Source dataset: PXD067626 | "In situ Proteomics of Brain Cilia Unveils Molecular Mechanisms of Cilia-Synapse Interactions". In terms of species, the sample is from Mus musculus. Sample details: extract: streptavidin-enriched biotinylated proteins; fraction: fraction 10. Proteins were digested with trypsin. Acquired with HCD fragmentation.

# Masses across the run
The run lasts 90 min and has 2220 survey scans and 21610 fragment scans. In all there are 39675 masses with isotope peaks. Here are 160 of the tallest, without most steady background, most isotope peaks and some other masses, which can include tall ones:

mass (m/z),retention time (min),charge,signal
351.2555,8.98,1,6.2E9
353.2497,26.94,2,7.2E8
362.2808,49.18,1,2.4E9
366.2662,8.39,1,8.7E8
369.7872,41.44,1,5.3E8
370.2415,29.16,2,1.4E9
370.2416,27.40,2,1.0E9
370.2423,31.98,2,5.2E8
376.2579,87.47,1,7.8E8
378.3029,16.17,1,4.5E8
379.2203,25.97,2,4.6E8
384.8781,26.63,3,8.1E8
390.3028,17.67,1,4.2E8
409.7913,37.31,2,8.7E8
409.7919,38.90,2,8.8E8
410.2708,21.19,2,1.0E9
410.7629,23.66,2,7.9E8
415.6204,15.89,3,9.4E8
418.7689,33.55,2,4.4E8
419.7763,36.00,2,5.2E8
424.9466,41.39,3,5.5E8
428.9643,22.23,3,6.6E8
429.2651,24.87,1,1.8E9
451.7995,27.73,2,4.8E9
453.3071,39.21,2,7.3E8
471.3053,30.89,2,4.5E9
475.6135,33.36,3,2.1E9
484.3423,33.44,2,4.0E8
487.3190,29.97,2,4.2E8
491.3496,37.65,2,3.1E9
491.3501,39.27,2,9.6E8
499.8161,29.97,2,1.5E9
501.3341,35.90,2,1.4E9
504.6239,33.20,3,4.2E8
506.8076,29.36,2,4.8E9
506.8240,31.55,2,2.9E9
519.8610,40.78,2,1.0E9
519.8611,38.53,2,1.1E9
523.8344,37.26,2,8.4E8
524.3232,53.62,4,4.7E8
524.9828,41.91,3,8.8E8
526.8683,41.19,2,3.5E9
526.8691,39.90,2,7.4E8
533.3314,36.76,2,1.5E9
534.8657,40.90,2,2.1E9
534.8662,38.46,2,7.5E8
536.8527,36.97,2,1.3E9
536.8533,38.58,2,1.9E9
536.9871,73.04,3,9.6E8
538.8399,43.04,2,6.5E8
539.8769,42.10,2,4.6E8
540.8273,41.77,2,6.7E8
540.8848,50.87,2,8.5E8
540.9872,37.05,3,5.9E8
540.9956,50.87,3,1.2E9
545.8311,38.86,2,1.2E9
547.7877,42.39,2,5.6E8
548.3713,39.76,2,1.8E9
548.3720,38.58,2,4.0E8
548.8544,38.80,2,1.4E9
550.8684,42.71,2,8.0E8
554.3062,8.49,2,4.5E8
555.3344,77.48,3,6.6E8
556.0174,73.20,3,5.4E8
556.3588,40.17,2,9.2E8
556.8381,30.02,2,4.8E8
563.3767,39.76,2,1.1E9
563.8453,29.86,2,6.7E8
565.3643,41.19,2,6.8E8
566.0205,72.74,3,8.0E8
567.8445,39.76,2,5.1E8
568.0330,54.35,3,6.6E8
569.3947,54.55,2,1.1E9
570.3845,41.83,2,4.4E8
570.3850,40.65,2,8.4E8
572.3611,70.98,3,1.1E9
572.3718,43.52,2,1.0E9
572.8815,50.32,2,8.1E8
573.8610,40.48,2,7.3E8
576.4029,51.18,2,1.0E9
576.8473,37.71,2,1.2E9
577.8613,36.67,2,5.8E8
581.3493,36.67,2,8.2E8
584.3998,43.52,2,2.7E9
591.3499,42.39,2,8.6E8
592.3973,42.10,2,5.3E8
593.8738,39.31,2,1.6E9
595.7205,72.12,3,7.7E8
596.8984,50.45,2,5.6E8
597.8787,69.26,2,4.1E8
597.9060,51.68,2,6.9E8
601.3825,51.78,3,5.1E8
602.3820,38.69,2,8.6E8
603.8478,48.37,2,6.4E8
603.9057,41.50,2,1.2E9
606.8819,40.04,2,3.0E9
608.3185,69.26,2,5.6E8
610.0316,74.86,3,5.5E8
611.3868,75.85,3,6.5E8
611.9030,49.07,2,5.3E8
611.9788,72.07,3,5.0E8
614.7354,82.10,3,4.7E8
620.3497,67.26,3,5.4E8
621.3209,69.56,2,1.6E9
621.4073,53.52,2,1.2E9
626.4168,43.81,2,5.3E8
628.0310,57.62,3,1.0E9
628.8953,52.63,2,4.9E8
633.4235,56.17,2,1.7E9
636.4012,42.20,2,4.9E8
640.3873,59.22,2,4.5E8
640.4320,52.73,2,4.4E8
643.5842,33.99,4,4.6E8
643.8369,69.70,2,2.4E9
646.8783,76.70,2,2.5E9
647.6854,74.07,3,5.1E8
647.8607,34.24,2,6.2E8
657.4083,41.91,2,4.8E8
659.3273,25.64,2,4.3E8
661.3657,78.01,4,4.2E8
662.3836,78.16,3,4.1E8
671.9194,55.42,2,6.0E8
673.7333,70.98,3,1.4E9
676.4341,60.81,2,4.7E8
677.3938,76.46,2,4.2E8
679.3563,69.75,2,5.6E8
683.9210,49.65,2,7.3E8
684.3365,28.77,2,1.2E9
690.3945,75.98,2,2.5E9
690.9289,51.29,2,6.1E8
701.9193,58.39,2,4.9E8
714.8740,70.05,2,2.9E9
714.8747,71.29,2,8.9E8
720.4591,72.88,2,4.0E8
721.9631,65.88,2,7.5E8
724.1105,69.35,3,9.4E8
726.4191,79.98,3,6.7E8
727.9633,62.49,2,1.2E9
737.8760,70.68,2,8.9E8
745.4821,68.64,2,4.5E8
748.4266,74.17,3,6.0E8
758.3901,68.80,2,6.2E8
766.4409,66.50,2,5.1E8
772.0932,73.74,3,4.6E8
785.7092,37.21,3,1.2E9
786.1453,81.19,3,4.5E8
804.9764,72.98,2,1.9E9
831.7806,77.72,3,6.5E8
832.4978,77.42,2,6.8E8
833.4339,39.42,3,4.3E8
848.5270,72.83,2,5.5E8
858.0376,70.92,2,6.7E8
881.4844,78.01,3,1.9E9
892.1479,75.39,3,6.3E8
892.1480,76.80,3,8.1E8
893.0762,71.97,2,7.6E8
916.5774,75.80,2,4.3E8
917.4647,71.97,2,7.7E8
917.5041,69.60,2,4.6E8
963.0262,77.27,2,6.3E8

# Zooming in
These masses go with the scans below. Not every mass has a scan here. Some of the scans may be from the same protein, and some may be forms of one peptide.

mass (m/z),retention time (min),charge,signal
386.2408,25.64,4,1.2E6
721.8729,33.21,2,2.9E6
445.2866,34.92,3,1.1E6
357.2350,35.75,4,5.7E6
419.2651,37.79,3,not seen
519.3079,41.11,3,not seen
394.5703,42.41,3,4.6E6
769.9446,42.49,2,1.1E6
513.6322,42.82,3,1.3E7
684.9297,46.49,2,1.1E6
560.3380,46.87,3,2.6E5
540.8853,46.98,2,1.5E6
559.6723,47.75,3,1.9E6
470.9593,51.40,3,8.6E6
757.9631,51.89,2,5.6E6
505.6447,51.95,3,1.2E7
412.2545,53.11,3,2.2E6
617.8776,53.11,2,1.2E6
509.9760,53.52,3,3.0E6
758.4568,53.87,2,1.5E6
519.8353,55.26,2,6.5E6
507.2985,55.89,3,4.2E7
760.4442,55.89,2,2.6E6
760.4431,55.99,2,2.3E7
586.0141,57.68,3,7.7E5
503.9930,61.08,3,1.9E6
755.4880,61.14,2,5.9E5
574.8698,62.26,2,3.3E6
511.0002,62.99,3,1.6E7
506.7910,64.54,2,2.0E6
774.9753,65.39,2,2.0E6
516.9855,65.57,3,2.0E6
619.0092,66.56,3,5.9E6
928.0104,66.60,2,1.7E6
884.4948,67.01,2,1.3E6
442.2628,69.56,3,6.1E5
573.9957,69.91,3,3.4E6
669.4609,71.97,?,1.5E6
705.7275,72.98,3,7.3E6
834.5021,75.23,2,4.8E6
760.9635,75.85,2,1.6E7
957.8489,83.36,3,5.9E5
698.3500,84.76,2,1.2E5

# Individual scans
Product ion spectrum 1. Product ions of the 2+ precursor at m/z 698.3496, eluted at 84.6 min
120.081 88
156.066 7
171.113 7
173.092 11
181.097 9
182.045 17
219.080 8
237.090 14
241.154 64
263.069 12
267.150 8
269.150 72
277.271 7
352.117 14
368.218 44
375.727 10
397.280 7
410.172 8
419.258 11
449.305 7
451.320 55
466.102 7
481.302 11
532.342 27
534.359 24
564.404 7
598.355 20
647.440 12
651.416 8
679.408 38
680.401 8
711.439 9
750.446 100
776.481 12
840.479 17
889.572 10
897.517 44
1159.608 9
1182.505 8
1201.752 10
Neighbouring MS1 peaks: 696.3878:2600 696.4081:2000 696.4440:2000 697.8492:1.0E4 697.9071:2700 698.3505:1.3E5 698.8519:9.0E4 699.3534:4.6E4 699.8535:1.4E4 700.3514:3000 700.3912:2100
Ranked matches:
1. [TMTpro]-NLFAFFDM[Oxidation]A 99%
Explained peaks: Imm-F (120.081) | y2-CH4SO (173.092) | y2-H2O (219.080) | y2 (237.090) | int(DM[Oxidation]) (263.069) | y3 (352.117) | int(FFD) (410.172) | b1 (419.258) | b2 (532.342) | a3 (651.416) | b3 (679.408) | b4 (750.446) | b5 (897.517) | b7 (1159.608)

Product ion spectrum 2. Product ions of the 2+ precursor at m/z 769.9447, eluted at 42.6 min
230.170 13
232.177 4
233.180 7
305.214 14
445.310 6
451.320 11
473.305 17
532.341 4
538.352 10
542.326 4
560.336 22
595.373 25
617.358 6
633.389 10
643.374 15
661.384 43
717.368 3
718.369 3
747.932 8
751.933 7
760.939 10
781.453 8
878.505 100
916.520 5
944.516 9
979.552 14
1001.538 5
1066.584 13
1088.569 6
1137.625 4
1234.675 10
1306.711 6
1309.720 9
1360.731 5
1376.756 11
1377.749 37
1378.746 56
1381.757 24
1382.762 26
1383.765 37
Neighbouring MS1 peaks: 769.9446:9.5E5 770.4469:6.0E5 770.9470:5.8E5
Ranked matches:
1. [TMTpro]-PASTPWGSK[TMTpro] 99%
Explained peaks: cleaved tag (305.214) | a2 (445.310) | y1 (451.320) | b2 (473.305) | a3 (532.341) | y2 (538.352) | b3-H2O (542.326) | b3 (560.336) | y3 (595.373) | a4 (633.389) | b4-H2O (643.374) | b4 (661.384) | prec-H2O^2 (760.939) | y4 (781.453) | y5 (878.505) | a6 (916.520) | b6 (944.516) | y6 (979.552) | b7 (1001.538) | y7 (1066.584) | b8 (1088.569) | y8 (1137.625)

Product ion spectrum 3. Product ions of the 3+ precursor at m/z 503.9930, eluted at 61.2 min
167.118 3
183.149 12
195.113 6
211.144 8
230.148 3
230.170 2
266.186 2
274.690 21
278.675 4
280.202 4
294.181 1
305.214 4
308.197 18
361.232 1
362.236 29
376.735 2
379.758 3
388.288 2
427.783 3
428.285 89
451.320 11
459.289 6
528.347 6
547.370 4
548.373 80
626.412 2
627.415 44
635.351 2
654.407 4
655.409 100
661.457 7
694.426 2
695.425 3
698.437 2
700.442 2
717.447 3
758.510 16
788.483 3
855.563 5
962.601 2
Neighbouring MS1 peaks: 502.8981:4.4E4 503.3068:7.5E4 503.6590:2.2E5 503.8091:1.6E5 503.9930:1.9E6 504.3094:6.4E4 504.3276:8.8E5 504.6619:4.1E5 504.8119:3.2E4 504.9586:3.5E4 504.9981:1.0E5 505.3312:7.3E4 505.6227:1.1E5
Ranked matches:
1. [TMTpro]-GPPVPPLPK[TMTpro] 99%
Explained peaks: int(PP-CO) (167.118) | int(PL-CO) (183.149) | int(PP) (195.113) | int(PL) (211.144) | y2^2 (274.690) | int(PPV) (294.181) | cleaved tag (305.214) | int(PPL) (308.197) | b1 (362.236) | y4^2 (379.758) | y5^2 (428.285) | y1 (451.320) | b2 (459.289) | a3 (528.347) | y2 (548.373) | a4 (627.415) | b4 (655.409) | y3 (661.457) | y4 (758.510) | y5 (855.563) | b7 (962.601)

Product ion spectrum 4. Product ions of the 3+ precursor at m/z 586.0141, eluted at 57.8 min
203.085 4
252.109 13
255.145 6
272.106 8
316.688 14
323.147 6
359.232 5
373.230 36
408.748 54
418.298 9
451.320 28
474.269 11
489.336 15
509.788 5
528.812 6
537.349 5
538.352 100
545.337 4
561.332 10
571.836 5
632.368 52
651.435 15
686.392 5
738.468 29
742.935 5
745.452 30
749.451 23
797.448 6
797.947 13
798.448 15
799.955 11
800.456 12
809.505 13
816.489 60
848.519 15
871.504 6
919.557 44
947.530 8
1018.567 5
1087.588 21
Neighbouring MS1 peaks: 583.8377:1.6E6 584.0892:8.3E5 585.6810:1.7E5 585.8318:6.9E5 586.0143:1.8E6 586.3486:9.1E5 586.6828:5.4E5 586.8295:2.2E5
Ranked matches:
1. [TMTpro]-AQGAIAMASISK[TMTpro] 99%
Explained peaks: int(AM) (203.085) | y1 (451.320) | y2 (538.352) | b3 (561.332) | b4 (632.368) | y3 (651.435) | y4 (738.468) | b5 (745.452) | y5 (809.505) | b6 (816.489) | b7 (947.530) | b8 (1018.567) | b9-H2O (1087.588)

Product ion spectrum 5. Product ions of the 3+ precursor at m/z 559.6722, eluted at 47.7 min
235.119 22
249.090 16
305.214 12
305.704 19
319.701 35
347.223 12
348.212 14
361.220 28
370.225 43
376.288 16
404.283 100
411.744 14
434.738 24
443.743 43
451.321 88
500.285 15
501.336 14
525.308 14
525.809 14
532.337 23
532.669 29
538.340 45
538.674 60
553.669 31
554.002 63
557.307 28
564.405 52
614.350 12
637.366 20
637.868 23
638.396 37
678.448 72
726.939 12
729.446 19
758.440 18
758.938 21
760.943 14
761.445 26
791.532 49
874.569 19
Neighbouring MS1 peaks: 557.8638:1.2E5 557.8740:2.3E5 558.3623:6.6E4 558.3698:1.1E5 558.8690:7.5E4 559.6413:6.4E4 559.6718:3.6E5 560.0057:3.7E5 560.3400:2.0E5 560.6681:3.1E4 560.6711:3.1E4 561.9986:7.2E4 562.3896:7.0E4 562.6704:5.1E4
Ranked matches:
1. [TMTpro]-VPHTM[Oxidation]LNLK[TMTpro] 99%
Explained peaks: int(PH) (235.119) | int(TM[Oxidation]) (249.090) | cleaved tag (305.214) | b3^2 (319.701) | b4-H2O^2 (361.220) | b4^2 (370.225) | a1 (376.288) | b1 (404.283) | b5-H2O^2 (434.738) | b5^2 (443.743) | y1 (451.321) | b6^2 (500.285) | b2 (501.336) | prec-CH4SO^3 (538.340) | prec-CH4SO^3 13C (538.674) | prec-H2O^3 (553.669) | prec-NH3^3 (554.002) | b7^2 (557.307) | y2 (564.405) | y8^2 (637.366) | y8^2 13C (637.868) | b3 (638.396) | y3 (678.448) | y4 (791.532) | y5-CH4SO (874.569)

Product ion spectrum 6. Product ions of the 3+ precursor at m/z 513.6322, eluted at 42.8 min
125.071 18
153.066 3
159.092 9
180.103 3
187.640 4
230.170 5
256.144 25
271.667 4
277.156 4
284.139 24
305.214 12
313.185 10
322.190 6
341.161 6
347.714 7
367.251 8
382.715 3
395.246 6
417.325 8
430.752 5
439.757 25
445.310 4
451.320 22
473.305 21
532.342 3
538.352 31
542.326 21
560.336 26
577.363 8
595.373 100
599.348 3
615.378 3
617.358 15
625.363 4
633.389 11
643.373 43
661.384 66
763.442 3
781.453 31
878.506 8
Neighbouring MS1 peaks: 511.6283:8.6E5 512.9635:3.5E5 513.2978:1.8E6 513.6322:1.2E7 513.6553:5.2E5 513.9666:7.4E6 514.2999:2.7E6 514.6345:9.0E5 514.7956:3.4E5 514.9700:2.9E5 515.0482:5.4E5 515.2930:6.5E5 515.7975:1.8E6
The same neutral mass as scan 2, in a different charge state and at about the same time. Recurring here: that scan's b2, b3, b4, y1, y2, y3, y4 and y5.
Ranked matches:
1. [TMTpro]-PASTPWGSK[TMTpro] 99%
Explained peaks: Imm-W (159.092) | int(PW-CO) (256.144) | int(PW) (284.139) | cleaved tag (305.214) | int(PWG) (341.161) | y4-NH3^2 (382.715) | y5-H2O^2 (430.752) | y5^2 (439.757) | a2 (445.310) | y1 (451.320) | b2 (473.305) | a3 (532.342) | y2 (538.352) | b3-H2O (542.326) | b3 (560.336) | y3-H2O (577.363) | y3 (595.373) | a4 (633.389) | b4-H2O (643.373) | b4 (661.384) | y4-H2O (763.442) | y4 (781.453) | y5 (878.506)

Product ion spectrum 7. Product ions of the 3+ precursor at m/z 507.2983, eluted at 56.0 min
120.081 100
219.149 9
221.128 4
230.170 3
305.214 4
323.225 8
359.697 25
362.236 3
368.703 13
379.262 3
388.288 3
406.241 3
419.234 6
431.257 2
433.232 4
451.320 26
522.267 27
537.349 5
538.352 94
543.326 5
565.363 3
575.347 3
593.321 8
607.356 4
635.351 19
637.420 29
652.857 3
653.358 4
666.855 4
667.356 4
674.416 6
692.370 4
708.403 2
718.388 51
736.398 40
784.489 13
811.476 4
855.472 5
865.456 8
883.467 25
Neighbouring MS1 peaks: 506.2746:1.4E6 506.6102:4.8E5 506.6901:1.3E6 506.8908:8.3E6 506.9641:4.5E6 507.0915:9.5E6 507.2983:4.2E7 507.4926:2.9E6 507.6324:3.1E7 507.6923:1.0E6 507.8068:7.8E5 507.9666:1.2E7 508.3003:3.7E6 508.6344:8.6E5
Ranked matches:
1. [TMTpro]-GC[Carbamidomethyl]LTFVSK[TMTpro] 99%
Explained peaks: Imm-F (120.081) | cleaved tag (305.214) | b1 (362.236) | y1 (451.320) | b2 (522.267) | y2 (538.352) | a3 (607.356) | b3 (635.351) | y3 (637.420) | a4 (708.403) | b4-H2O (718.388) | b4 (736.398) | y4 (784.489) | a5 (855.472) | b5-H2O (865.456) | b5 (883.467)

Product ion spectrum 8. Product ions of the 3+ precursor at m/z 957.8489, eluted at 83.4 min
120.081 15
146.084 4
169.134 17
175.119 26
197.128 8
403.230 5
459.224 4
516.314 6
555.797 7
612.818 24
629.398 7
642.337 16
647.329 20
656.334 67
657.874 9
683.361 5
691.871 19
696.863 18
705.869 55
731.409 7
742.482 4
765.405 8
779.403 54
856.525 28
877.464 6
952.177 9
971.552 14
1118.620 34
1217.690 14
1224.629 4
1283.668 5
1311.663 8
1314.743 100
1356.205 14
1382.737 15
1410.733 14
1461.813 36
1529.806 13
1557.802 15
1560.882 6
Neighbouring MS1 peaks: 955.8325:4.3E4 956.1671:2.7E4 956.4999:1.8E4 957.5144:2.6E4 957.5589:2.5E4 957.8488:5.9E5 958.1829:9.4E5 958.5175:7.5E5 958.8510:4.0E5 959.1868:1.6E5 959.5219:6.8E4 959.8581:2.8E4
Ranked matches:
1. [TMTpro]-REFTGSQNSVFPVFDNLLLLDR 99%
Explained peaks: Imm-F (120.081) | int(PV-CO) (169.134) | y1 (175.119) | int(PV) (197.128) | y3 (403.230) | int(PVFD) (459.224) | y4 (516.314) | b7^2 (555.797) | b8^2 (612.818) | y5 (629.398) | b9-H2O^2 (647.329) | b9^2 (656.334) | y11^2 (657.874) | b10-H2O^2 (696.863) | b10^2 (705.869) | y12^2 (731.409) | y6 (742.482) | b11^2 (779.403) | y7 (856.525) | b13^2 (877.464) | prec-NH3^3 (952.177) | y8 (971.552) | y9 (1118.620) | y10 (1217.690) | b8 (1224.629) | a9 (1283.668) | b9 (1311.663) | y11 (1314.743) | a10 (1382.737) | b10 (1410.733) | y12 (1461.813) | a11 (1529.806) | b11 (1557.802) | y13 (1560.882)

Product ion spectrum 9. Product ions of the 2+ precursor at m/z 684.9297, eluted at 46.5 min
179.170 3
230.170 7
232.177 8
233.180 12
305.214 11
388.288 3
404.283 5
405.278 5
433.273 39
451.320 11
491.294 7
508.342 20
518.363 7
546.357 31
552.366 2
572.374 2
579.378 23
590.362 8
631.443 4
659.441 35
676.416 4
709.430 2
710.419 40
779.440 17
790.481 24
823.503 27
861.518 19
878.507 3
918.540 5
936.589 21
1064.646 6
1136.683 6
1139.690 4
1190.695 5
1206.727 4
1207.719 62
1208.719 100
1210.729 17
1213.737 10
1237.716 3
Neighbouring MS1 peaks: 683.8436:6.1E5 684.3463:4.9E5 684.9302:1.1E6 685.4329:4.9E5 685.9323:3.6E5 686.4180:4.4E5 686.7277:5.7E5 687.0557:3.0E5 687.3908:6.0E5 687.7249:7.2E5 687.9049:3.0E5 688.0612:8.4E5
Ranked matches:
1. [TMTpro]-QIIMAGK[TMTpro] 99%
Explained peaks: cleaved tag (305.214) | a1 (405.278) | b1 (433.273) | y1 (451.320) | y2 (508.342) | a2 (518.363) | b2 (546.357) | y3 (579.378) | a3 (631.443) | b3 (659.441) | prec-NH3^2 (676.416) | y4 (710.419) | b4 (790.481) | y5 (823.503) | b5 (861.518) | b6 (918.540) | y6 (936.589)

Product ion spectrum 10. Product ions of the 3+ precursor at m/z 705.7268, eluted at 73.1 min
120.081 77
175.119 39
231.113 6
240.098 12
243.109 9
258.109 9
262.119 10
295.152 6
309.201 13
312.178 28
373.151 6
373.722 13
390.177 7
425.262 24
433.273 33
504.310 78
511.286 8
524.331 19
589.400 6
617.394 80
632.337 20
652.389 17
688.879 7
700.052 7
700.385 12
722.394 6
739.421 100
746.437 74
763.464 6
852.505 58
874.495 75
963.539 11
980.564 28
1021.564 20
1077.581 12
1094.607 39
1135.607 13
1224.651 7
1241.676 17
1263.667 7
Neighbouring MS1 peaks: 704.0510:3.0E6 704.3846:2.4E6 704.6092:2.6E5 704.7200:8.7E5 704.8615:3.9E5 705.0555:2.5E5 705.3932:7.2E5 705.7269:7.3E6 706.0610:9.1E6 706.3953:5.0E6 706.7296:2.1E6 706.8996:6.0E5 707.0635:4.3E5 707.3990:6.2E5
Ranked matches:
1. [TMTpro]-QALEQFNQLSQVLHR 99%
Explained peaks: Imm-F (120.081) | y1 (175.119) | int(EQ-H2O) (240.098) | int(NQ) (243.109) | int(EQ) (258.109) | int(FN) (262.119) | y2-NH3 (295.152) | y2 (312.178) | int(QFN) (390.177) | y3 (425.262) | b1 (433.273) | b2 (504.310) | y4 (524.331) | a3 (589.400) | b3 (617.394) | y5 (652.389) | prec-NH3^3 (700.052) | prec-NH3^3 13C (700.385) | y6-NH3 (722.394) | y6 (739.421) | b4 (746.437) | y7 (852.505) | b5 (874.495) | y8-NH3 (963.539) | y8 (980.564) | b6 (1021.564) | y9-NH3 (1077.581) | y9 (1094.607) | b7 (1135.607) | y10-NH3 (1224.651) | y10 (1241.676) | b8 (1263.667)

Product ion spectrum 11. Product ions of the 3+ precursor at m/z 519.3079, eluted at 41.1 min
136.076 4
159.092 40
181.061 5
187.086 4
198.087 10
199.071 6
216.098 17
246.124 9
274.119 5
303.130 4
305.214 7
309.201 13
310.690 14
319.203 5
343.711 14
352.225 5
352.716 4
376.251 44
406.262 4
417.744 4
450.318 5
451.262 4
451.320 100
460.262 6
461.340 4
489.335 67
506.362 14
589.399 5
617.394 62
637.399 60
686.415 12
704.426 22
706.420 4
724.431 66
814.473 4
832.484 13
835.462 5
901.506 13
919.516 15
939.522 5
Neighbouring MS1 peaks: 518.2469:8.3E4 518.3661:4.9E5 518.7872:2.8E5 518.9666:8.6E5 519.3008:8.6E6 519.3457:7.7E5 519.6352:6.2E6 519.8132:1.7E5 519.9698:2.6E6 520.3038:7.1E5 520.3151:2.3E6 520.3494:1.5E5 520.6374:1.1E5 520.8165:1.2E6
Ranked matches:
1. [TMTpro]-ALQSQSWK[TMTpro] 99%
Explained peaks: Imm-W (159.092) | int(QS-H2O) (198.087) | int(QS) (216.098) | int(SW-CO) (246.124) | int(SW) (274.119) | int(SQS) (303.130) | cleaved tag (305.214) | y2-NH3^2 (310.690) | y2^2 (319.203) | b1 (376.251) | y4-H2O^2 (417.744) | y1 (451.320) | a2 (461.340) | b2 (489.335) | a3 (589.399) | b3 (617.394) | y2 (637.399) | b4-H2O (686.415) | b4 (704.426) | y3-H2O (706.420) | y3 (724.431) | b5-H2O (814.473) | b5 (832.484) | y4-NH3 (835.462) | b6-H2O (901.506) | b6 (919.516) | y5 (939.522)

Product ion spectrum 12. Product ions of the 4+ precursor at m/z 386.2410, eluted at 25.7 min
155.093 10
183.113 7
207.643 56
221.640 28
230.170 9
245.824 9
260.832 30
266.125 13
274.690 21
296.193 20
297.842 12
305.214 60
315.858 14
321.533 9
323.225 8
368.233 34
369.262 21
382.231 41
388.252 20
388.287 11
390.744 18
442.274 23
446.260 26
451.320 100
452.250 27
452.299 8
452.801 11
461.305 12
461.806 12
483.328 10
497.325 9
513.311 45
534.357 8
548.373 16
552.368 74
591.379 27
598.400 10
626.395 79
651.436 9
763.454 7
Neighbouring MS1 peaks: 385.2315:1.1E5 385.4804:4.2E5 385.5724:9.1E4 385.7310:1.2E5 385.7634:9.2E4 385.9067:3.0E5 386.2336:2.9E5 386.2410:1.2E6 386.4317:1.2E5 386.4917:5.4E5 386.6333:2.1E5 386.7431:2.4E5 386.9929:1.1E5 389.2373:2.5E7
Ranked matches:
1. [TMTpro]-HAIHQVTK[TMTpro] 99%
Explained peaks: b1^2 (221.640) | int(HQ) (266.125) | b5^3 (297.842) | cleaved tag (305.214) | b4^2 (382.231) | b1 (442.274) | b5^2 (446.260) | y1 (451.320) | b2 (513.311) | y2-H2O (534.357) | y2 (552.368) | a3 (598.400) | b3 (626.395) | y3 (651.436) | b4 (763.454)

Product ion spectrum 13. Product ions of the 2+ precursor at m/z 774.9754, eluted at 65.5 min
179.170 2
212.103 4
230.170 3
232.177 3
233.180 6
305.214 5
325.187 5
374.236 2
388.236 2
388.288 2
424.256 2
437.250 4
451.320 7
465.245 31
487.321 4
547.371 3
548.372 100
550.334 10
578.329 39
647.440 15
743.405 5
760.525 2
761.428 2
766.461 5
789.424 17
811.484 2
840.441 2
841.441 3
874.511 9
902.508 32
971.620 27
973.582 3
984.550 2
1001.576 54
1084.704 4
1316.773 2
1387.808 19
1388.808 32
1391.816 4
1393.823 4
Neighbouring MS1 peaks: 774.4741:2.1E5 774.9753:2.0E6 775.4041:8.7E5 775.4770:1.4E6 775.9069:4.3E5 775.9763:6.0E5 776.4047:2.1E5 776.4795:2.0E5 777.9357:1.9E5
Ranked matches:
1. [TMTpro]-C[Carbamidomethyl]LPNIVPK[TMTpro] 99%
Explained peaks: int(PN) (212.103) | cleaved tag (305.214) | int(LPN) (325.187) | int(PNIV) (424.256) | a1 (437.250) | y1 (451.320) | b1 (465.245) | y2 (548.372) | a2 (550.334) | b2 (578.329) | y3 (647.440) | y4 (760.525) | a4 (761.428) | prec-NH3^2 (766.461) | b4 (789.424) | a5 (874.511) | b5 (902.508) | y6 (971.620) | a6 (973.582) | b6-NH3 (984.550) | b6 (1001.576) | y7 (1084.704)

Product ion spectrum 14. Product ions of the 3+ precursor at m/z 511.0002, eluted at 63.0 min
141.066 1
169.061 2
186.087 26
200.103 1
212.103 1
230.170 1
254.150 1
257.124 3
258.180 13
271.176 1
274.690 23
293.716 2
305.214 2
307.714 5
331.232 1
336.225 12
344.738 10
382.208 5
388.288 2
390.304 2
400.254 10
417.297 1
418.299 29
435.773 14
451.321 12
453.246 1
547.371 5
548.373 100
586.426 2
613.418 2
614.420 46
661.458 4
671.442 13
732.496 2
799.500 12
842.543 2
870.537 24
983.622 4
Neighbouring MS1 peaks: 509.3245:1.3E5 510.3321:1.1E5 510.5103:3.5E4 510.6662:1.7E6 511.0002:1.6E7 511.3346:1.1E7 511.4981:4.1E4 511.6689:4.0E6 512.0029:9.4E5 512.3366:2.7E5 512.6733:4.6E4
Ranked matches:
1. [TMTpro]-LPVGQALPK[TMTpro] 99%
Explained peaks: int(GQ) (186.087) | int(QA) (200.103) | int(PVG) (254.150) | int(GQA) (257.124) | y2^2 (274.690) | cleaved tag (305.214) | y3^2 (331.232) | int(PVGQ) (382.208) | a1 (390.304) | b1 (418.299) | y1 (451.321) | int(PVGQA) (453.246) | y2 (548.373) | a3 (586.426) | b3 (614.420) | y3 (661.458) | b4 (671.442) | y4 (732.496) | b5 (799.500) | a6 (842.543) | b6 (870.537) | b7 (983.622)

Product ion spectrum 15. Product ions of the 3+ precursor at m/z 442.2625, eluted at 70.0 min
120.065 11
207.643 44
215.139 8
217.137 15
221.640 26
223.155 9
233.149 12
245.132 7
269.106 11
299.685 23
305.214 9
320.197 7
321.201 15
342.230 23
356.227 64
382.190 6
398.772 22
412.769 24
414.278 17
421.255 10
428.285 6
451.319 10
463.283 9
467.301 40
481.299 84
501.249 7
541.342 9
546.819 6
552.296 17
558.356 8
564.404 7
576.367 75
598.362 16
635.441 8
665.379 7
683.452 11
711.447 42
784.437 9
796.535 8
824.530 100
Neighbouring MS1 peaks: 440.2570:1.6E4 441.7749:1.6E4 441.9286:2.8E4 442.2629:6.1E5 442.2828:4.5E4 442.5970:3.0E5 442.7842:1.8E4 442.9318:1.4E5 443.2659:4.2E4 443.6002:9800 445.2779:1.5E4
Ranked matches:
1. [TMTpro]-HVGLIHMLT 99%
Explained peaks: y1 (120.065) | y2-H2O (215.139) | int(ML-CO) (217.137) | b1^2 (221.640) | y2 (233.149) | int(ML) (245.132) | int(HM) (269.106) | b3^2 (299.685) | cleaved tag (305.214) | b4^2 (356.227) | int(IHM) (382.190) | b5^2 (412.769) | a1 (414.278) | int(GLIH) (421.255) | b6^2 (481.299) | y4 (501.249) | b2 (541.342) | b7^2 (546.819) | b3 (598.362) | a4 (683.452) | b4 (711.447) | y7 (784.437) | a5 (796.535) | b5 (824.530)

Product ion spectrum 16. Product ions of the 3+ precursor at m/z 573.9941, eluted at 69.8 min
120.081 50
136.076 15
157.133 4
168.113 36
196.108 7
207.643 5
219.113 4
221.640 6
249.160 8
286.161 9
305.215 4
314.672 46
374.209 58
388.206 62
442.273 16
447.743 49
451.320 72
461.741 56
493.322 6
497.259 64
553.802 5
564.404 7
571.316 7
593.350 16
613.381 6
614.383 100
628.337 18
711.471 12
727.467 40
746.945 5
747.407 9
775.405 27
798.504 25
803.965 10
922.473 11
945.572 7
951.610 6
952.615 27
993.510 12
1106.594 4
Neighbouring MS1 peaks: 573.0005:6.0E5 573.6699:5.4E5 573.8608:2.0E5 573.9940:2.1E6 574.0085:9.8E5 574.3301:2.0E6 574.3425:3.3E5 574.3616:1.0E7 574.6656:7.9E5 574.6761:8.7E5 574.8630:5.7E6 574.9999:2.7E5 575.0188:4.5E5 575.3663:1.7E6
Ranked matches:
1. [TMTpro]-HEGFFALYK[TMTpro] 99%
Explained peaks: Imm-F (120.081) | Imm-Y (136.076) | int(FA) (219.113) | b1^2 (221.640) | b2^2 (286.161) | cleaved tag (305.215) | b3^2 (314.672) | b4^2 (388.206) | b1 (442.273) | y1 (451.320) | b5^2 (461.741) | b6^2 (497.259) | b7^2 (553.802) | b2 (571.316) | y2 (614.383) | b3 (628.337) | y3 (727.467) | a4 (747.407) | b4 (775.405) | y4 (798.504) | b5 (922.473) | y5 (945.572) | b6 (993.510) | b7 (1106.594)

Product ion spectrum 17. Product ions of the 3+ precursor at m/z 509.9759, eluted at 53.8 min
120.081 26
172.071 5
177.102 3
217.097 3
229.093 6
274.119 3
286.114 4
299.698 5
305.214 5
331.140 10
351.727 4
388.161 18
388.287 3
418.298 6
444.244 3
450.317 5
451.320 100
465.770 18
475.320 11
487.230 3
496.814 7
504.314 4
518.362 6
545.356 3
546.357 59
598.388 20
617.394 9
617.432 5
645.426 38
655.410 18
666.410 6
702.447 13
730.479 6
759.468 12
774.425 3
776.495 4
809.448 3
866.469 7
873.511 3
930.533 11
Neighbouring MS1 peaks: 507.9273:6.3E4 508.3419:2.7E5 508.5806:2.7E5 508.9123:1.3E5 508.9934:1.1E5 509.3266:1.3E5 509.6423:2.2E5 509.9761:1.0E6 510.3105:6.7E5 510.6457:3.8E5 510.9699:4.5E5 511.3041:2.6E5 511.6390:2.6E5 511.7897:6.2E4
Ranked matches:
1. [TMTpro]-LGAVGGNGFK[TMTpro] 99%
Explained peaks: Imm-F (120.081) | int(GN) (172.071) | int(GGN) (229.093) | int(GGNG) (286.114) | y2^2 (299.698) | cleaved tag (305.214) | b1 (418.298) | y1 (451.320) | b2 (475.320) | a3 (518.362) | b3 (546.357) | y2 (598.388) | a4 (617.432) | b4 (645.426) | y3 (655.410) | b5 (702.447) | b6 (759.468) | y5-NH3 (809.448) | y6-NH3 (866.469) | b7 (873.511) | b8 (930.533)

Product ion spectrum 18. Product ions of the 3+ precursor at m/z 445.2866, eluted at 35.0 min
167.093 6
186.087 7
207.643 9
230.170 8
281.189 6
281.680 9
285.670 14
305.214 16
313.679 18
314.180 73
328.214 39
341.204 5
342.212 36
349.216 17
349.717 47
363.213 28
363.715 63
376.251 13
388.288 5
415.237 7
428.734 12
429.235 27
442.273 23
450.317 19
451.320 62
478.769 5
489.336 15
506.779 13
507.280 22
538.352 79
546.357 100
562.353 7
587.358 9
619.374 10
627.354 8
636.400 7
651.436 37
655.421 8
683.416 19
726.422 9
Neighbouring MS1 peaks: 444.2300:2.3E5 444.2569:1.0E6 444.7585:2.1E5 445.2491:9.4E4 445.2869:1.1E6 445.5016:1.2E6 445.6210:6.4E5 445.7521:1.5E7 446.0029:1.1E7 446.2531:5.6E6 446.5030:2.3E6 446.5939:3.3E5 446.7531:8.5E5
Ranked matches:
1. [TMTpro]-ALGHLSK[TMTpro] 99%
Explained peaks: cleaved tag (305.214) | b4^2 (342.212) | b1 (376.251) | b6^2 (442.273) | y1 (451.320) | b2 (489.336) | y2 (538.352) | b3 (546.357) | y3 (651.436) | a4 (655.421) | b4 (683.416)

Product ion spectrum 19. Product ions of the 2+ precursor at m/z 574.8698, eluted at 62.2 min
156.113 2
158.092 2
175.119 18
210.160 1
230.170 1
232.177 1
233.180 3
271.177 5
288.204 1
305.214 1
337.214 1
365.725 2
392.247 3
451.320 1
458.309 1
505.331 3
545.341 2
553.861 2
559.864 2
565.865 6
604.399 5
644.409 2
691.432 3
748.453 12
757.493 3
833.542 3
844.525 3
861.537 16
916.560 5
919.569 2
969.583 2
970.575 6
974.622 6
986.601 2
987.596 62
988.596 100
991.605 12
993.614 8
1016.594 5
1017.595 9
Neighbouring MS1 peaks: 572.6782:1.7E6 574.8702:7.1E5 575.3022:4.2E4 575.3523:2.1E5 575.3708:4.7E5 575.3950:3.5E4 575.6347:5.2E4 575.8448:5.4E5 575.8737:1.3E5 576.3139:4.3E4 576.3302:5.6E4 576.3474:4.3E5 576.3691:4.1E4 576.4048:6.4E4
Ranked matches:
1. [TMTpro]-SLVSGLIR 99%
Explained peaks: y1-NH3 (158.092) | y1 (175.119) | y2-NH3 (271.177) | y2 (288.204) | cleaved tag (305.214) | b1 (392.247) | y4 (458.309) | b2 (505.331) | y5 (545.341) | prec-H2O^2 (565.865) | b3 (604.399) | y6 (644.409) | b4 (691.432) | b5 (748.453) | y7 (757.493) | a6 (833.542) | b6 (861.537) | b7 (974.622)

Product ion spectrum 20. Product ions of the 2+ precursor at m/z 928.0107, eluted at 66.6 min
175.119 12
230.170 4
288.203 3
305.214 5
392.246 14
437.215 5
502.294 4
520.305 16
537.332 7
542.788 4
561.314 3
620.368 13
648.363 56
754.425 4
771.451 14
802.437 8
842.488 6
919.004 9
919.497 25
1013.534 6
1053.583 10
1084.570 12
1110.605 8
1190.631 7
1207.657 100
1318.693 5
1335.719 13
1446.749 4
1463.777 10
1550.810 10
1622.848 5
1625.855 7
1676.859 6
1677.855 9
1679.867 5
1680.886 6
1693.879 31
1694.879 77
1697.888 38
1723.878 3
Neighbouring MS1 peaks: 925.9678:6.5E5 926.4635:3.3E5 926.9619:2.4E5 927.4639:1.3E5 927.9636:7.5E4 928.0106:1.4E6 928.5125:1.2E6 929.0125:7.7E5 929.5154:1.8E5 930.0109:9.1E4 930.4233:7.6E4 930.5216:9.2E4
Ranked matches:
1. [TMTpro]-SQQPGPNAPLSWIR 99%
Explained peaks: y1 (175.119) | y2 (288.203) | cleaved tag (305.214) | b1 (392.246) | int(PGPNA) (437.215) | b2-H2O (502.294) | b2 (520.305) | y4 (561.314) | a3 (620.368) | b3 (648.363) | y6-NH3 (754.425) | y6 (771.451) | b5 (802.437) | y7 (842.488) | prec-H2O^2 (919.004) | prec-NH3^2 (919.497) | b7 (1013.534) | y9 (1053.583) | b8 (1084.570) | y10 (1110.605) | y11-NH3 (1190.631) | y11 (1207.657) | y12-NH3 (1318.693) | y12 (1335.719) | y13-NH3 (1446.749) | y13 (1463.777)

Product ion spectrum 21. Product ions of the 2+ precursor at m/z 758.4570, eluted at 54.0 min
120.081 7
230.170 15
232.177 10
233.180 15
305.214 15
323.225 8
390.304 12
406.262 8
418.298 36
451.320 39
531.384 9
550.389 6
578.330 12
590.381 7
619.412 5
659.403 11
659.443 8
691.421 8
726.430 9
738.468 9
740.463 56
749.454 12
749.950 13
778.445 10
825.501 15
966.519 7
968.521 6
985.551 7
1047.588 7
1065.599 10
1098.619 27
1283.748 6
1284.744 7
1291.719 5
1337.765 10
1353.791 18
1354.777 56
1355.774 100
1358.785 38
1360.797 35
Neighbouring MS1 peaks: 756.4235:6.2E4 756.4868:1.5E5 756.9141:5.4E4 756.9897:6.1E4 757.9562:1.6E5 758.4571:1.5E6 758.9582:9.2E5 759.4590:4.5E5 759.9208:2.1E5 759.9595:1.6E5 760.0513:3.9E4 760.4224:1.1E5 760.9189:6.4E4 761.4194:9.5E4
Ranked matches:
1. [TMTpro]-LC[Carbamidomethyl]LSSTVK[TMTpro] 99%
Explained peaks: cleaved tag (305.214) | a1 (390.304) | b1 (418.298) | y1 (451.320) | y2 (550.389) | b2 (578.330) | b3 (691.421) | y4 (738.468) | prec-H2O^2 (749.454) | prec-NH3^2 (749.950) | b4 (778.445) | y5 (825.501) | b6 (966.519) | b7-H2O (1047.588) | b7 (1065.599) | y7 (1098.619)

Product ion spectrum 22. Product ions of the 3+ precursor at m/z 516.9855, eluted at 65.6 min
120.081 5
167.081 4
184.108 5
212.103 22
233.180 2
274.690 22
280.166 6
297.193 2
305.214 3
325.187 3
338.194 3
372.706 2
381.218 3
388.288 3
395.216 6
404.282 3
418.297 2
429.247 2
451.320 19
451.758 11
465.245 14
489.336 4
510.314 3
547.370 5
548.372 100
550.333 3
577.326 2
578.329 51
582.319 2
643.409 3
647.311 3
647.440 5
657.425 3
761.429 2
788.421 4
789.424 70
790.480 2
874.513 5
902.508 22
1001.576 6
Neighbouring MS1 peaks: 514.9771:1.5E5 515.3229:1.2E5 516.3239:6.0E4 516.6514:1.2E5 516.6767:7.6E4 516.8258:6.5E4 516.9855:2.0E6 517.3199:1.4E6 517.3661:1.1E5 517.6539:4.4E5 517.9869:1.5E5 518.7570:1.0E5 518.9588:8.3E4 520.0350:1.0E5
The same neutral mass as scan 13, in a different charge state and at about the same time. Recurring here: scan 13's b1, b2, b4, b5, b6, y1, y2 and y3.
Ranked matches:
1. [TMTpro]-C[Carbamidomethyl]LPNIVPK[TMTpro] 99%
Explained peaks: int(PN-CO) (184.108) | int(PN) (212.103) | y2^2 (274.690) | cleaved tag (305.214) | int(LPN) (325.187) | y1 (451.320) | b1 (465.245) | y2 (548.372) | a2 (550.333) | b2 (578.329) | y3 (647.440) | a4 (761.429) | b4 (789.424) | a5 (874.513) | b5 (902.508) | b6 (1001.576)

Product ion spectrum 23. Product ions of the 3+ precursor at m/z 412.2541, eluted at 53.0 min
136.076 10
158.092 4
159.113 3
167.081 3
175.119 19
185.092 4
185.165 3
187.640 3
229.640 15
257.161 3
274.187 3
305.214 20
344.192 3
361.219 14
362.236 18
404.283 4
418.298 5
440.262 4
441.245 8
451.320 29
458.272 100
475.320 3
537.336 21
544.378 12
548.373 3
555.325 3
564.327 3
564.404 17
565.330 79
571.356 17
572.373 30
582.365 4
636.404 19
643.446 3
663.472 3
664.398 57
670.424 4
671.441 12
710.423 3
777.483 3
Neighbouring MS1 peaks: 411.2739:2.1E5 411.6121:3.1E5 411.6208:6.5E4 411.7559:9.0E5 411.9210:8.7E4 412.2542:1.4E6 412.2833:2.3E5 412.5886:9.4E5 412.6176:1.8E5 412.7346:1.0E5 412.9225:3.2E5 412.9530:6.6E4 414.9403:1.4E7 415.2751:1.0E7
Ranked matches:
1. [TMTpro]-PYVLPSVR 99%
Explained peaks: Imm-Y (136.076) | y1-NH3 (158.092) | int(PS-H2O) (167.081) | y1 (175.119) | int(PS) (185.092) | y4^2 (229.640) | y2-NH3 (257.161) | y2 (274.187) | cleaved tag (305.214) | y3-NH3 (344.192) | y3 (361.219) | y4-H2O (440.262) | y4-NH3 (441.245) | y4 (458.272) | a2 (537.336) | b2 (565.330) | y5 (571.356) | a3 (636.404) | b3 (664.398) | y6 (670.424) | b4 (777.483)

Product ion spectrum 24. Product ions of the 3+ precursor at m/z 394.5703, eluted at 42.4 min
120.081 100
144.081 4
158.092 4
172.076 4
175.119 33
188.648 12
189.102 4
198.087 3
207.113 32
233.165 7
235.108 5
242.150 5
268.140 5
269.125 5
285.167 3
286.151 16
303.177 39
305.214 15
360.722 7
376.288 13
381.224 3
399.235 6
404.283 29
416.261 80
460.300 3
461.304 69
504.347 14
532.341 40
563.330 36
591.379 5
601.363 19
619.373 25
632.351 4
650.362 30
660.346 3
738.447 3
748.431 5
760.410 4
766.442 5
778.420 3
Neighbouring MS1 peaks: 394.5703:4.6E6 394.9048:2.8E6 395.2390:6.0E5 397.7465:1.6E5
Ranked matches:
1. [TMTpro]-VGASFLQR 99%
Explained peaks: Imm-F (120.081) | y1-NH3 (158.092) | y1 (175.119) | int(SF-CO) (207.113) | int(SF) (235.108) | int(LQ) (242.150) | y2-H2O (285.167) | y2-NH3 (286.151) | y2 (303.177) | cleaved tag (305.214) | a1 (376.288) | y3-NH3 (399.235) | b1 (404.283) | y3 (416.261) | b2 (461.304) | a3 (504.347) | b3 (532.341) | y4 (563.330) | a4 (591.379) | b4-H2O (601.363) | b4 (619.373) | y5-H2O (632.351) | y5 (650.362) | a5 (738.447) | b5-H2O (748.431) | y7-H2O (760.410) | b5 (766.442) | y7 (778.420)

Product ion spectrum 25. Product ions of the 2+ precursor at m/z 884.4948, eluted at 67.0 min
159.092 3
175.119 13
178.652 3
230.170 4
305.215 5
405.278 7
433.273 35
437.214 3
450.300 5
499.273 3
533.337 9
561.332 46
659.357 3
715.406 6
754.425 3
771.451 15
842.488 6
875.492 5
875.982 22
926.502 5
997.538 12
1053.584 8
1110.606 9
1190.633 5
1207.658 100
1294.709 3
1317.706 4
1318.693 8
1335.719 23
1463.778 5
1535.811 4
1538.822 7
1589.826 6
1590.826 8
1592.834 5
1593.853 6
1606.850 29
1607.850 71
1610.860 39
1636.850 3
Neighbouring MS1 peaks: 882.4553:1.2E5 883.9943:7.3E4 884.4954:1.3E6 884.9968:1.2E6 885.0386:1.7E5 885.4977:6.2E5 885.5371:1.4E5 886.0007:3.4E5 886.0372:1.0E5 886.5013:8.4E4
Relative to scan 20, the neutral mass is about 87.03 Da lighter. Shared peaks include that scan's y1, y6, y7, y9, y10 and y12. Shifted by that mass: scan 20's b2 to 433.273 (b1 here), b3 to 561.332 (b2 here), b5 to 715.406 (b4 here), b7 to 926.502 (b6 here), b8 to 997.538 (b7 here).
Ranked matches:
1. [TMTpro]-QQPGPNAPLSWIR 99%
Explained peaks: Imm-W (159.092) | y1 (175.119) | cleaved tag (305.215) | a1 (405.278) | b1 (433.273) | int(PGPNA) (437.214) | a2 (533.337) | b2 (561.332) | y12-H2O^2 (659.357) | b4 (715.406) | y6-NH3 (754.425) | y6 (771.451) | y7 (842.488) | prec-H2O^2 (875.492) | prec-NH3^2 (875.982) | b6 (926.502) | b7 (997.538) | y9 (1053.584) | y10 (1110.606) | b10 (1294.709) | y12-H2O (1317.706) | y12-NH3 (1318.693) | y12 (1335.719)

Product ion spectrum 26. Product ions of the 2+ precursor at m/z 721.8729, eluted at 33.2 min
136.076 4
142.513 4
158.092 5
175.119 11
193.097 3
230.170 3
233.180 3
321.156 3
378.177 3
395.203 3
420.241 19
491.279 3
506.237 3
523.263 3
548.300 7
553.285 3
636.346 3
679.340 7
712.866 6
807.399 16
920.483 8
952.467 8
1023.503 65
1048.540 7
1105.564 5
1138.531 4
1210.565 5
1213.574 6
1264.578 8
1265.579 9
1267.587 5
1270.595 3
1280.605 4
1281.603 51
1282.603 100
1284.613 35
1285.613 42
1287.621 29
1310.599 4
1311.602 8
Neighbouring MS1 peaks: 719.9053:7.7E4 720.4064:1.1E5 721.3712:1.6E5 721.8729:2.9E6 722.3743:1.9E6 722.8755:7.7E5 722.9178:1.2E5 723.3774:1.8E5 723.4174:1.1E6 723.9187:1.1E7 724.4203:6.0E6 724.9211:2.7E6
Ranked matches:
1. [TMTpro]-DAGMQLQGYR 99%
Explained peaks: Imm-Y (136.076) | y1-NH3 (158.092) | y1 (175.119) | y2-NH3 (321.156) | y3-NH3 (378.177) | y3 (395.203) | b1 (420.241) | b2 (491.279) | y4-NH3 (506.237) | y4 (523.263) | b3 (548.300) | y5 (636.346) | b4 (679.340) | prec-H2O^2 (712.866) | b5 (807.399) | b6 (920.483) | y8 (952.467) | y9 (1023.503) | b7 (1048.540) | b8 (1105.564)

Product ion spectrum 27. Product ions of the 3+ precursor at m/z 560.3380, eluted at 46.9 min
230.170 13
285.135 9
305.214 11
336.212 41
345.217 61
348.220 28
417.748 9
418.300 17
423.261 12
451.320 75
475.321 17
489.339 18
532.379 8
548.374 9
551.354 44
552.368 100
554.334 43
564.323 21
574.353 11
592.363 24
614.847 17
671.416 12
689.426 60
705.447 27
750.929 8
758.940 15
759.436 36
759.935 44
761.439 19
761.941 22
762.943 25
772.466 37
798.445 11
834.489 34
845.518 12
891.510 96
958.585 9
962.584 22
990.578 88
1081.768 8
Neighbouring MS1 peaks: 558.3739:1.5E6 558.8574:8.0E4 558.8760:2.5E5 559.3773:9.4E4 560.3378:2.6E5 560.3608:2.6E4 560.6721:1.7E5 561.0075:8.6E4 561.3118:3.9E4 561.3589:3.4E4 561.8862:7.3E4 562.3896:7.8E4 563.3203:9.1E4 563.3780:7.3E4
Ranked matches:
1. [TMTpro]-LSSLEGVHTK[TMTpro] 99%
Explained peaks: cleaved tag (305.214) | y3-H2O^2 (336.212) | y3^2 (345.217) | b1 (418.300) | y5^2 (423.261) | y1 (451.320) | y2 (552.368) | prec-H2O^3 (554.334) | b8^2 (564.323) | b3-H2O (574.353) | b3 (592.363) | b9^2 (614.847) | y3-H2O (671.416) | y3 (689.426) | b4 (705.447) | b5 (834.489) | y5 (845.518) | b6 (891.510) | a7 (962.584) | b7 (990.578)

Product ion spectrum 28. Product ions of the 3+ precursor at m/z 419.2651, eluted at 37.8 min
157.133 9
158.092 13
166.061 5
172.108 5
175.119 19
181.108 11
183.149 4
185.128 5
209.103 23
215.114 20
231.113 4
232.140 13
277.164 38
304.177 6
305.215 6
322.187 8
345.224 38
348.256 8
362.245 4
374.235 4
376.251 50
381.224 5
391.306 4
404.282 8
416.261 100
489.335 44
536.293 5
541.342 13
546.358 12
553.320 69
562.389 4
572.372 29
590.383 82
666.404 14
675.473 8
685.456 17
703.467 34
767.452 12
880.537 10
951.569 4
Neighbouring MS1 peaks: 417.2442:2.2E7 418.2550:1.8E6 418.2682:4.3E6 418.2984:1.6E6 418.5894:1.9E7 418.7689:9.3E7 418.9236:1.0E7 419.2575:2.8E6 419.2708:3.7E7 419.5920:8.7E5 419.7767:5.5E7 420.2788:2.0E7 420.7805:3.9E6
Ranked matches:
1. [TMTpro]-ALTIHAIGR 99%
Explained peaks: int(AI-CO) (157.133) | y1-NH3 (158.092) | y1 (175.119) | int(HA-CO) (181.108) | int(AI) (185.128) | int(HA) (209.103) | y2-NH3 (215.114) | y2 (232.140) | y5^2 (277.164) | cleaved tag (305.215) | int(IHA) (322.187) | y3 (345.224) | a1 (348.256) | b1 (376.251) | y4 (416.261) | b2 (489.335) | y5-NH3 (536.293) | b8^2 (541.342) | y5 (553.320) | a3 (562.389) | b3-H2O (572.372) | b3 (590.383) | y6 (666.404) | a4 (675.473) | b4-H2O (685.456) | b4 (703.467) | y7 (767.452) | y8 (880.537)

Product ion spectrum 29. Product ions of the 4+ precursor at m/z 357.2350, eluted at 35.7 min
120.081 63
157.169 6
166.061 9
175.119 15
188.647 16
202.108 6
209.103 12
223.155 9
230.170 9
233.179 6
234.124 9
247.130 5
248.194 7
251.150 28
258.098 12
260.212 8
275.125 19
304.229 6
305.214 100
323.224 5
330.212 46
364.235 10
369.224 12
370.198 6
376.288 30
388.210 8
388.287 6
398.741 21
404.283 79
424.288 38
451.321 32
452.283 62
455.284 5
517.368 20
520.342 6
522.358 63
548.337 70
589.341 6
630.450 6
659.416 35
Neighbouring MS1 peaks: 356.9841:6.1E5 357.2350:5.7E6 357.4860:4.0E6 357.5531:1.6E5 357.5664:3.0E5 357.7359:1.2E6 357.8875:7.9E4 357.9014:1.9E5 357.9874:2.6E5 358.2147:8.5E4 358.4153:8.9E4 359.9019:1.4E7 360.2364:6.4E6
Ranked matches:
1. [TMTpro]-VLLHHAK[TMTpro] 99%
Explained peaks: cleaved tag (305.214) | y3^2 (330.212) | int(LLH) (364.235) | a1 (376.288) | int(LHH) (388.210) | y4^2 (398.741) | b1 (404.283) | y1 (451.321) | y5^2 (455.284) | b2 (517.368) | y2 (522.358) | b3 (630.450) | y3 (659.416)

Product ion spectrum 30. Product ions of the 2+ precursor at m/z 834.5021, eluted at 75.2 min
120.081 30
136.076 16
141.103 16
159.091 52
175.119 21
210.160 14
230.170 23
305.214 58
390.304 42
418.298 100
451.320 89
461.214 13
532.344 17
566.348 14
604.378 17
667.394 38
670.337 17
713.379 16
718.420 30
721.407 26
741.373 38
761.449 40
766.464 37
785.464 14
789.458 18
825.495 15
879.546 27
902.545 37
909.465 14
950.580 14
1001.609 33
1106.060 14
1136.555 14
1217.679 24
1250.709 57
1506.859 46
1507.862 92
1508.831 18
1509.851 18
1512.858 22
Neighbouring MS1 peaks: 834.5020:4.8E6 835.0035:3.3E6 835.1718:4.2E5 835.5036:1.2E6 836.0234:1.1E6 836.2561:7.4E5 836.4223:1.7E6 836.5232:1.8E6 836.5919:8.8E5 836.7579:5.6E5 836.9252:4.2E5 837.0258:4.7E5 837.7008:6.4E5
Ranked matches:
1. [TMTpro]-IWNALVTDK[TMTpro] 99%
Explained peaks: Imm-W (159.091) | cleaved tag (305.214) | a1 (390.304) | b1 (418.298) | y1 (451.320) | y2 (566.348) | b2 (604.378) | y3 (667.394) | b3 (718.420) | y4 (766.464) | b4 (789.458) | prec-H2O^2 (825.495) | y5 (879.546) | b5 (902.545) | y6 (950.580) | b6 (1001.609) | b8 (1217.679) | y8 (1250.709)

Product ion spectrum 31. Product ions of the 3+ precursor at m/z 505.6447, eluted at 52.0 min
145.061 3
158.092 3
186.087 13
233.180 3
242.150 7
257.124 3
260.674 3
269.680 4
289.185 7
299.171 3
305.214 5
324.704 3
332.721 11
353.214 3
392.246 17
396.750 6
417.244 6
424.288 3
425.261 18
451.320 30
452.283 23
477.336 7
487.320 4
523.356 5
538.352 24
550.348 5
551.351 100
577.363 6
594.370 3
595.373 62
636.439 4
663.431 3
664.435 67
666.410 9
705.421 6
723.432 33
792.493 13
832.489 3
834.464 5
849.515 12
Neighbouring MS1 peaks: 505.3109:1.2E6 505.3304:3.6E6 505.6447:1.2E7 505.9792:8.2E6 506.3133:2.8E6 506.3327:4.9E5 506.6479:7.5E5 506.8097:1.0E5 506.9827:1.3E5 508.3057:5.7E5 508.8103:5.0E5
Ranked matches:
1. [TMTpro]-FVIQGAGSK[TMTpro] 99%
Explained peaks: int(GS) (145.061) | int(QG-CO) (158.092) | int(QG) (186.087) | int(IQ) (242.150) | int(QGA) (257.124) | y2-H2O^2 (260.674) | y2^2 (269.680) | y3-H2O^2 (289.185) | int(IQG) (299.171) | cleaved tag (305.214) | y4-H2O^2 (324.704) | y5-H2O^2 (353.214) | y6-H2O^2 (417.244) | a1 (424.288) | y1 (451.320) | b1 (452.283) | a2 (523.356) | y2 (538.352) | b2 (551.351) | y3-H2O (577.363) | y3 (595.373) | a3 (636.439) | b3 (664.435) | y4 (666.410) | y5-H2O (705.421) | y5 (723.432) | b4 (792.493) | b5-NH3 (832.489) | y6-NH3 (834.464) | b5 (849.515)

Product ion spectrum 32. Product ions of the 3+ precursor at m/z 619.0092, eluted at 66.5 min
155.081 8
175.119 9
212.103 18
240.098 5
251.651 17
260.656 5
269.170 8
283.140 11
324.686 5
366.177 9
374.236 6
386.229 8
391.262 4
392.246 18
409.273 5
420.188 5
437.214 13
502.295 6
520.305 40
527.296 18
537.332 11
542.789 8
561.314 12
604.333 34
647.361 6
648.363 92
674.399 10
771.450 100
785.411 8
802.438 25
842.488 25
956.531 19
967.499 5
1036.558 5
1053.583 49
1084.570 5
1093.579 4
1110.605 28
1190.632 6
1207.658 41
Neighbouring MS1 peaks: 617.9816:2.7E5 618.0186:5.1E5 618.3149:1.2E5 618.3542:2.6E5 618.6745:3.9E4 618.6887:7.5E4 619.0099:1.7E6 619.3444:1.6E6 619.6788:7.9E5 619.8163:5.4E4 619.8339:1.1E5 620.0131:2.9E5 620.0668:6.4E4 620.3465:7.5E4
The same neutral mass as scan 20, at another charge and at about the same time. Recurring here: that scan's b8, y1, y4, y6, y7, y9, y10 and y11.
Ranked matches:
1. [TMTpro]-SQQPGPNAPLSWIR 99%
Explained peaks: int(PG) (155.081) | y1 (175.119) | int(PN) (212.103) | int(QPG) (283.140) | int(PGPN) (366.177) | y6^2 (386.229) | b1 (392.246) | int(PGPNA) (437.214) | b2-H2O (502.295) | b2 (520.305) | y9^2 (527.296) | y4 (561.314) | y11^2 (604.333) | b3 (648.363) | y5 (674.399) | y6 (771.450) | b5-NH3 (785.411) | b5 (802.438) | y7 (842.488) | y8 (956.531) | y9-NH3 (1036.558) | y9 (1053.583) | b8 (1084.570) | y10-NH3 (1093.579) | y10 (1110.605) | y11-NH3 (1190.632) | y11 (1207.658)

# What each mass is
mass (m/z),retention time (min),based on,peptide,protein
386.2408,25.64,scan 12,[TMTpro]-HAIHQVTK[TMTpro],Got2
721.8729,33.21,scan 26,[TMTpro]-DAGMQLQGYR,Got2
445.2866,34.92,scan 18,[TMTpro]-ALGHLSK[TMTpro],Elp1
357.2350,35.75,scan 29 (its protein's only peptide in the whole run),[TMTpro]-VLLHHAK[TMTpro],Pnpla6 (rests on one peptide)
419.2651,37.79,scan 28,[TMTpro]-ALTIHAIGR,Ecpas
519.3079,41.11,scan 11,[TMTpro]-ALQSQSWK[TMTpro],Ecpas
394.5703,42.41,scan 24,[TMTpro]-VGASFLQR,Got2
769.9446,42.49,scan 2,[TMTpro]-PASTPWGSK[TMTpro],Arpc1a
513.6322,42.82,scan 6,[TMTpro]-PASTPWGSK[TMTpro],Arpc1a
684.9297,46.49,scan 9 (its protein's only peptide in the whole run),[TMTpro]-QIIMAGK[TMTpro],Tubgcp5 (rests on one peptide)
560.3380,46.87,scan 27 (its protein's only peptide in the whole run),[TMTpro]-LSSLEGVHTK[TMTpro],Nisch (rests on one peptide)
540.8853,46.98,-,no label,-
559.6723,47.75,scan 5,[TMTpro]-VPHTM[Oxidation]LNLK[TMTpro],Agrn
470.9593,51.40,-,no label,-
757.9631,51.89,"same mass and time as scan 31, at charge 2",[TMTpro]-FVIQGAGSK[TMTpro],Gcn1
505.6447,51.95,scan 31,[TMTpro]-FVIQGAGSK[TMTpro],Gcn1
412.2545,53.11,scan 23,[TMTpro]-PYVLPSVR,Got2
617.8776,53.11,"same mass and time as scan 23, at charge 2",[TMTpro]-PYVLPSVR,Got2
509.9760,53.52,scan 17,[TMTpro]-LGAVGGNGFK[TMTpro],Elp1
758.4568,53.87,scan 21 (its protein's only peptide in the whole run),[TMTpro]-LC[Carbamidomethyl]LSSTVK[TMTpro],Ulk1 (rests on one peptide)
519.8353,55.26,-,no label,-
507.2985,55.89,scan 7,[TMTpro]-GC[Carbamidomethyl]LTFVSK[TMTpro],Arpc1a
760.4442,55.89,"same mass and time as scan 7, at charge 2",[TMTpro]-GC[Carbamidomethyl]LTFVSK[TMTpro],Arpc1a
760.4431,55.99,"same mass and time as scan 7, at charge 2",[TMTpro]-GC[Carbamidomethyl]LTFVSK[TMTpro],Arpc1a
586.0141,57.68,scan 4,[TMTpro]-AQGAIAMASISK[TMTpro],Ecpas
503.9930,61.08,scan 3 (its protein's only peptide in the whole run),[TMTpro]-GPPVPPLPK[TMTpro],Amph (rests on one peptide)
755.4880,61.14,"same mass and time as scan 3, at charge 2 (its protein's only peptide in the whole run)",[TMTpro]-GPPVPPLPK[TMTpro],Amph (rests on one peptide)
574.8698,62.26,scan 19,[TMTpro]-SLVSGLIR,Gcn1
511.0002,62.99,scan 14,[TMTpro]-LPVGQALPK[TMTpro],Agrn
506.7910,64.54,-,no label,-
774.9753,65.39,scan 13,[TMTpro]-C[Carbamidomethyl]LPNIVPK[TMTpro],Gcn1
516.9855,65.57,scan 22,[TMTpro]-C[Carbamidomethyl]LPNIVPK[TMTpro],Gcn1
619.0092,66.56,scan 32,[TMTpro]-SQQPGPNAPLSWIR,Chid1
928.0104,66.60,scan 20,[TMTpro]-SQQPGPNAPLSWIR,Chid1
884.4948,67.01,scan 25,[TMTpro]-QQPGPNAPLSWIR,Chid1
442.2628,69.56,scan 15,[TMTpro]-HVGLIHMLT,Chid1
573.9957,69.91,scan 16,[TMTpro]-HEGFFALYK[TMTpro],Slc25a14
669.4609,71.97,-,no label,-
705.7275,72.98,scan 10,[TMTpro]-QALEQFNQLSQVLHR,Anapc2
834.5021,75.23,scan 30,[TMTpro]-IWNALVTDK[TMTpro],Ecpas
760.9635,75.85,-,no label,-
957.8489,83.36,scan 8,[TMTpro]-REFTGSQNSVFPVFDNLLLLDR,Vps33a
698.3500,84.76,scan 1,[TMTpro]-NLFAFFDM[Oxidation]A,Got2

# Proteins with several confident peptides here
- Scans 1, 12, 23, 24 and 26: 5 peptides of Aspartate aminotransferase, mitochondrial (Got2, P05202). These scans cover residues 74-81, 140-147, 171-180, 237-245 and 423-430 of its 430 residues.
- Scans 2, 6 and 7: 2 peptides of Actin-related protein 2/3 complex subunit 1A (Arpc1a, Q9R0Q6). These scans cover residues 180-188 and 278-285 of its 370 residues.
- Scans 4, 11, 28 and 30: 4 peptides of Proteasome adapter and scaffold protein ECM29 (Ecpas, Q6PDI5). These scans cover residues 1140-1148, 1455-1463, 1530-1537 and 1540-1551 of its 1840 residues.
- Scans 5 and 14: 2 peptides of Agrin (Agrn, A2ASQ1). These scans cover residues 1638-1646 and 1904-1912 of its 1950 residues.
- Scans 13, 19, 22 and 31: 3 peptides of Stalled ribosome sensor GCN1 (Gcn1, E9PVA8). These scans cover residues 1535-1542, 2192-2199 and 2410-2418 of its 2671 residues.
- Scans 15, 20, 25 and 32: 3 peptides of Chitinase domain-containing protein 1 (Chid1, Q922Q9). These scans cover residues 202-210 and 266-279 of its 393 residues.
- Scans 17 and 18: 2 peptides of Elongator complex protein 1 (Elp1, Q7TT37). These scans cover residues 463-472 and 947-953 of its 1333 residues.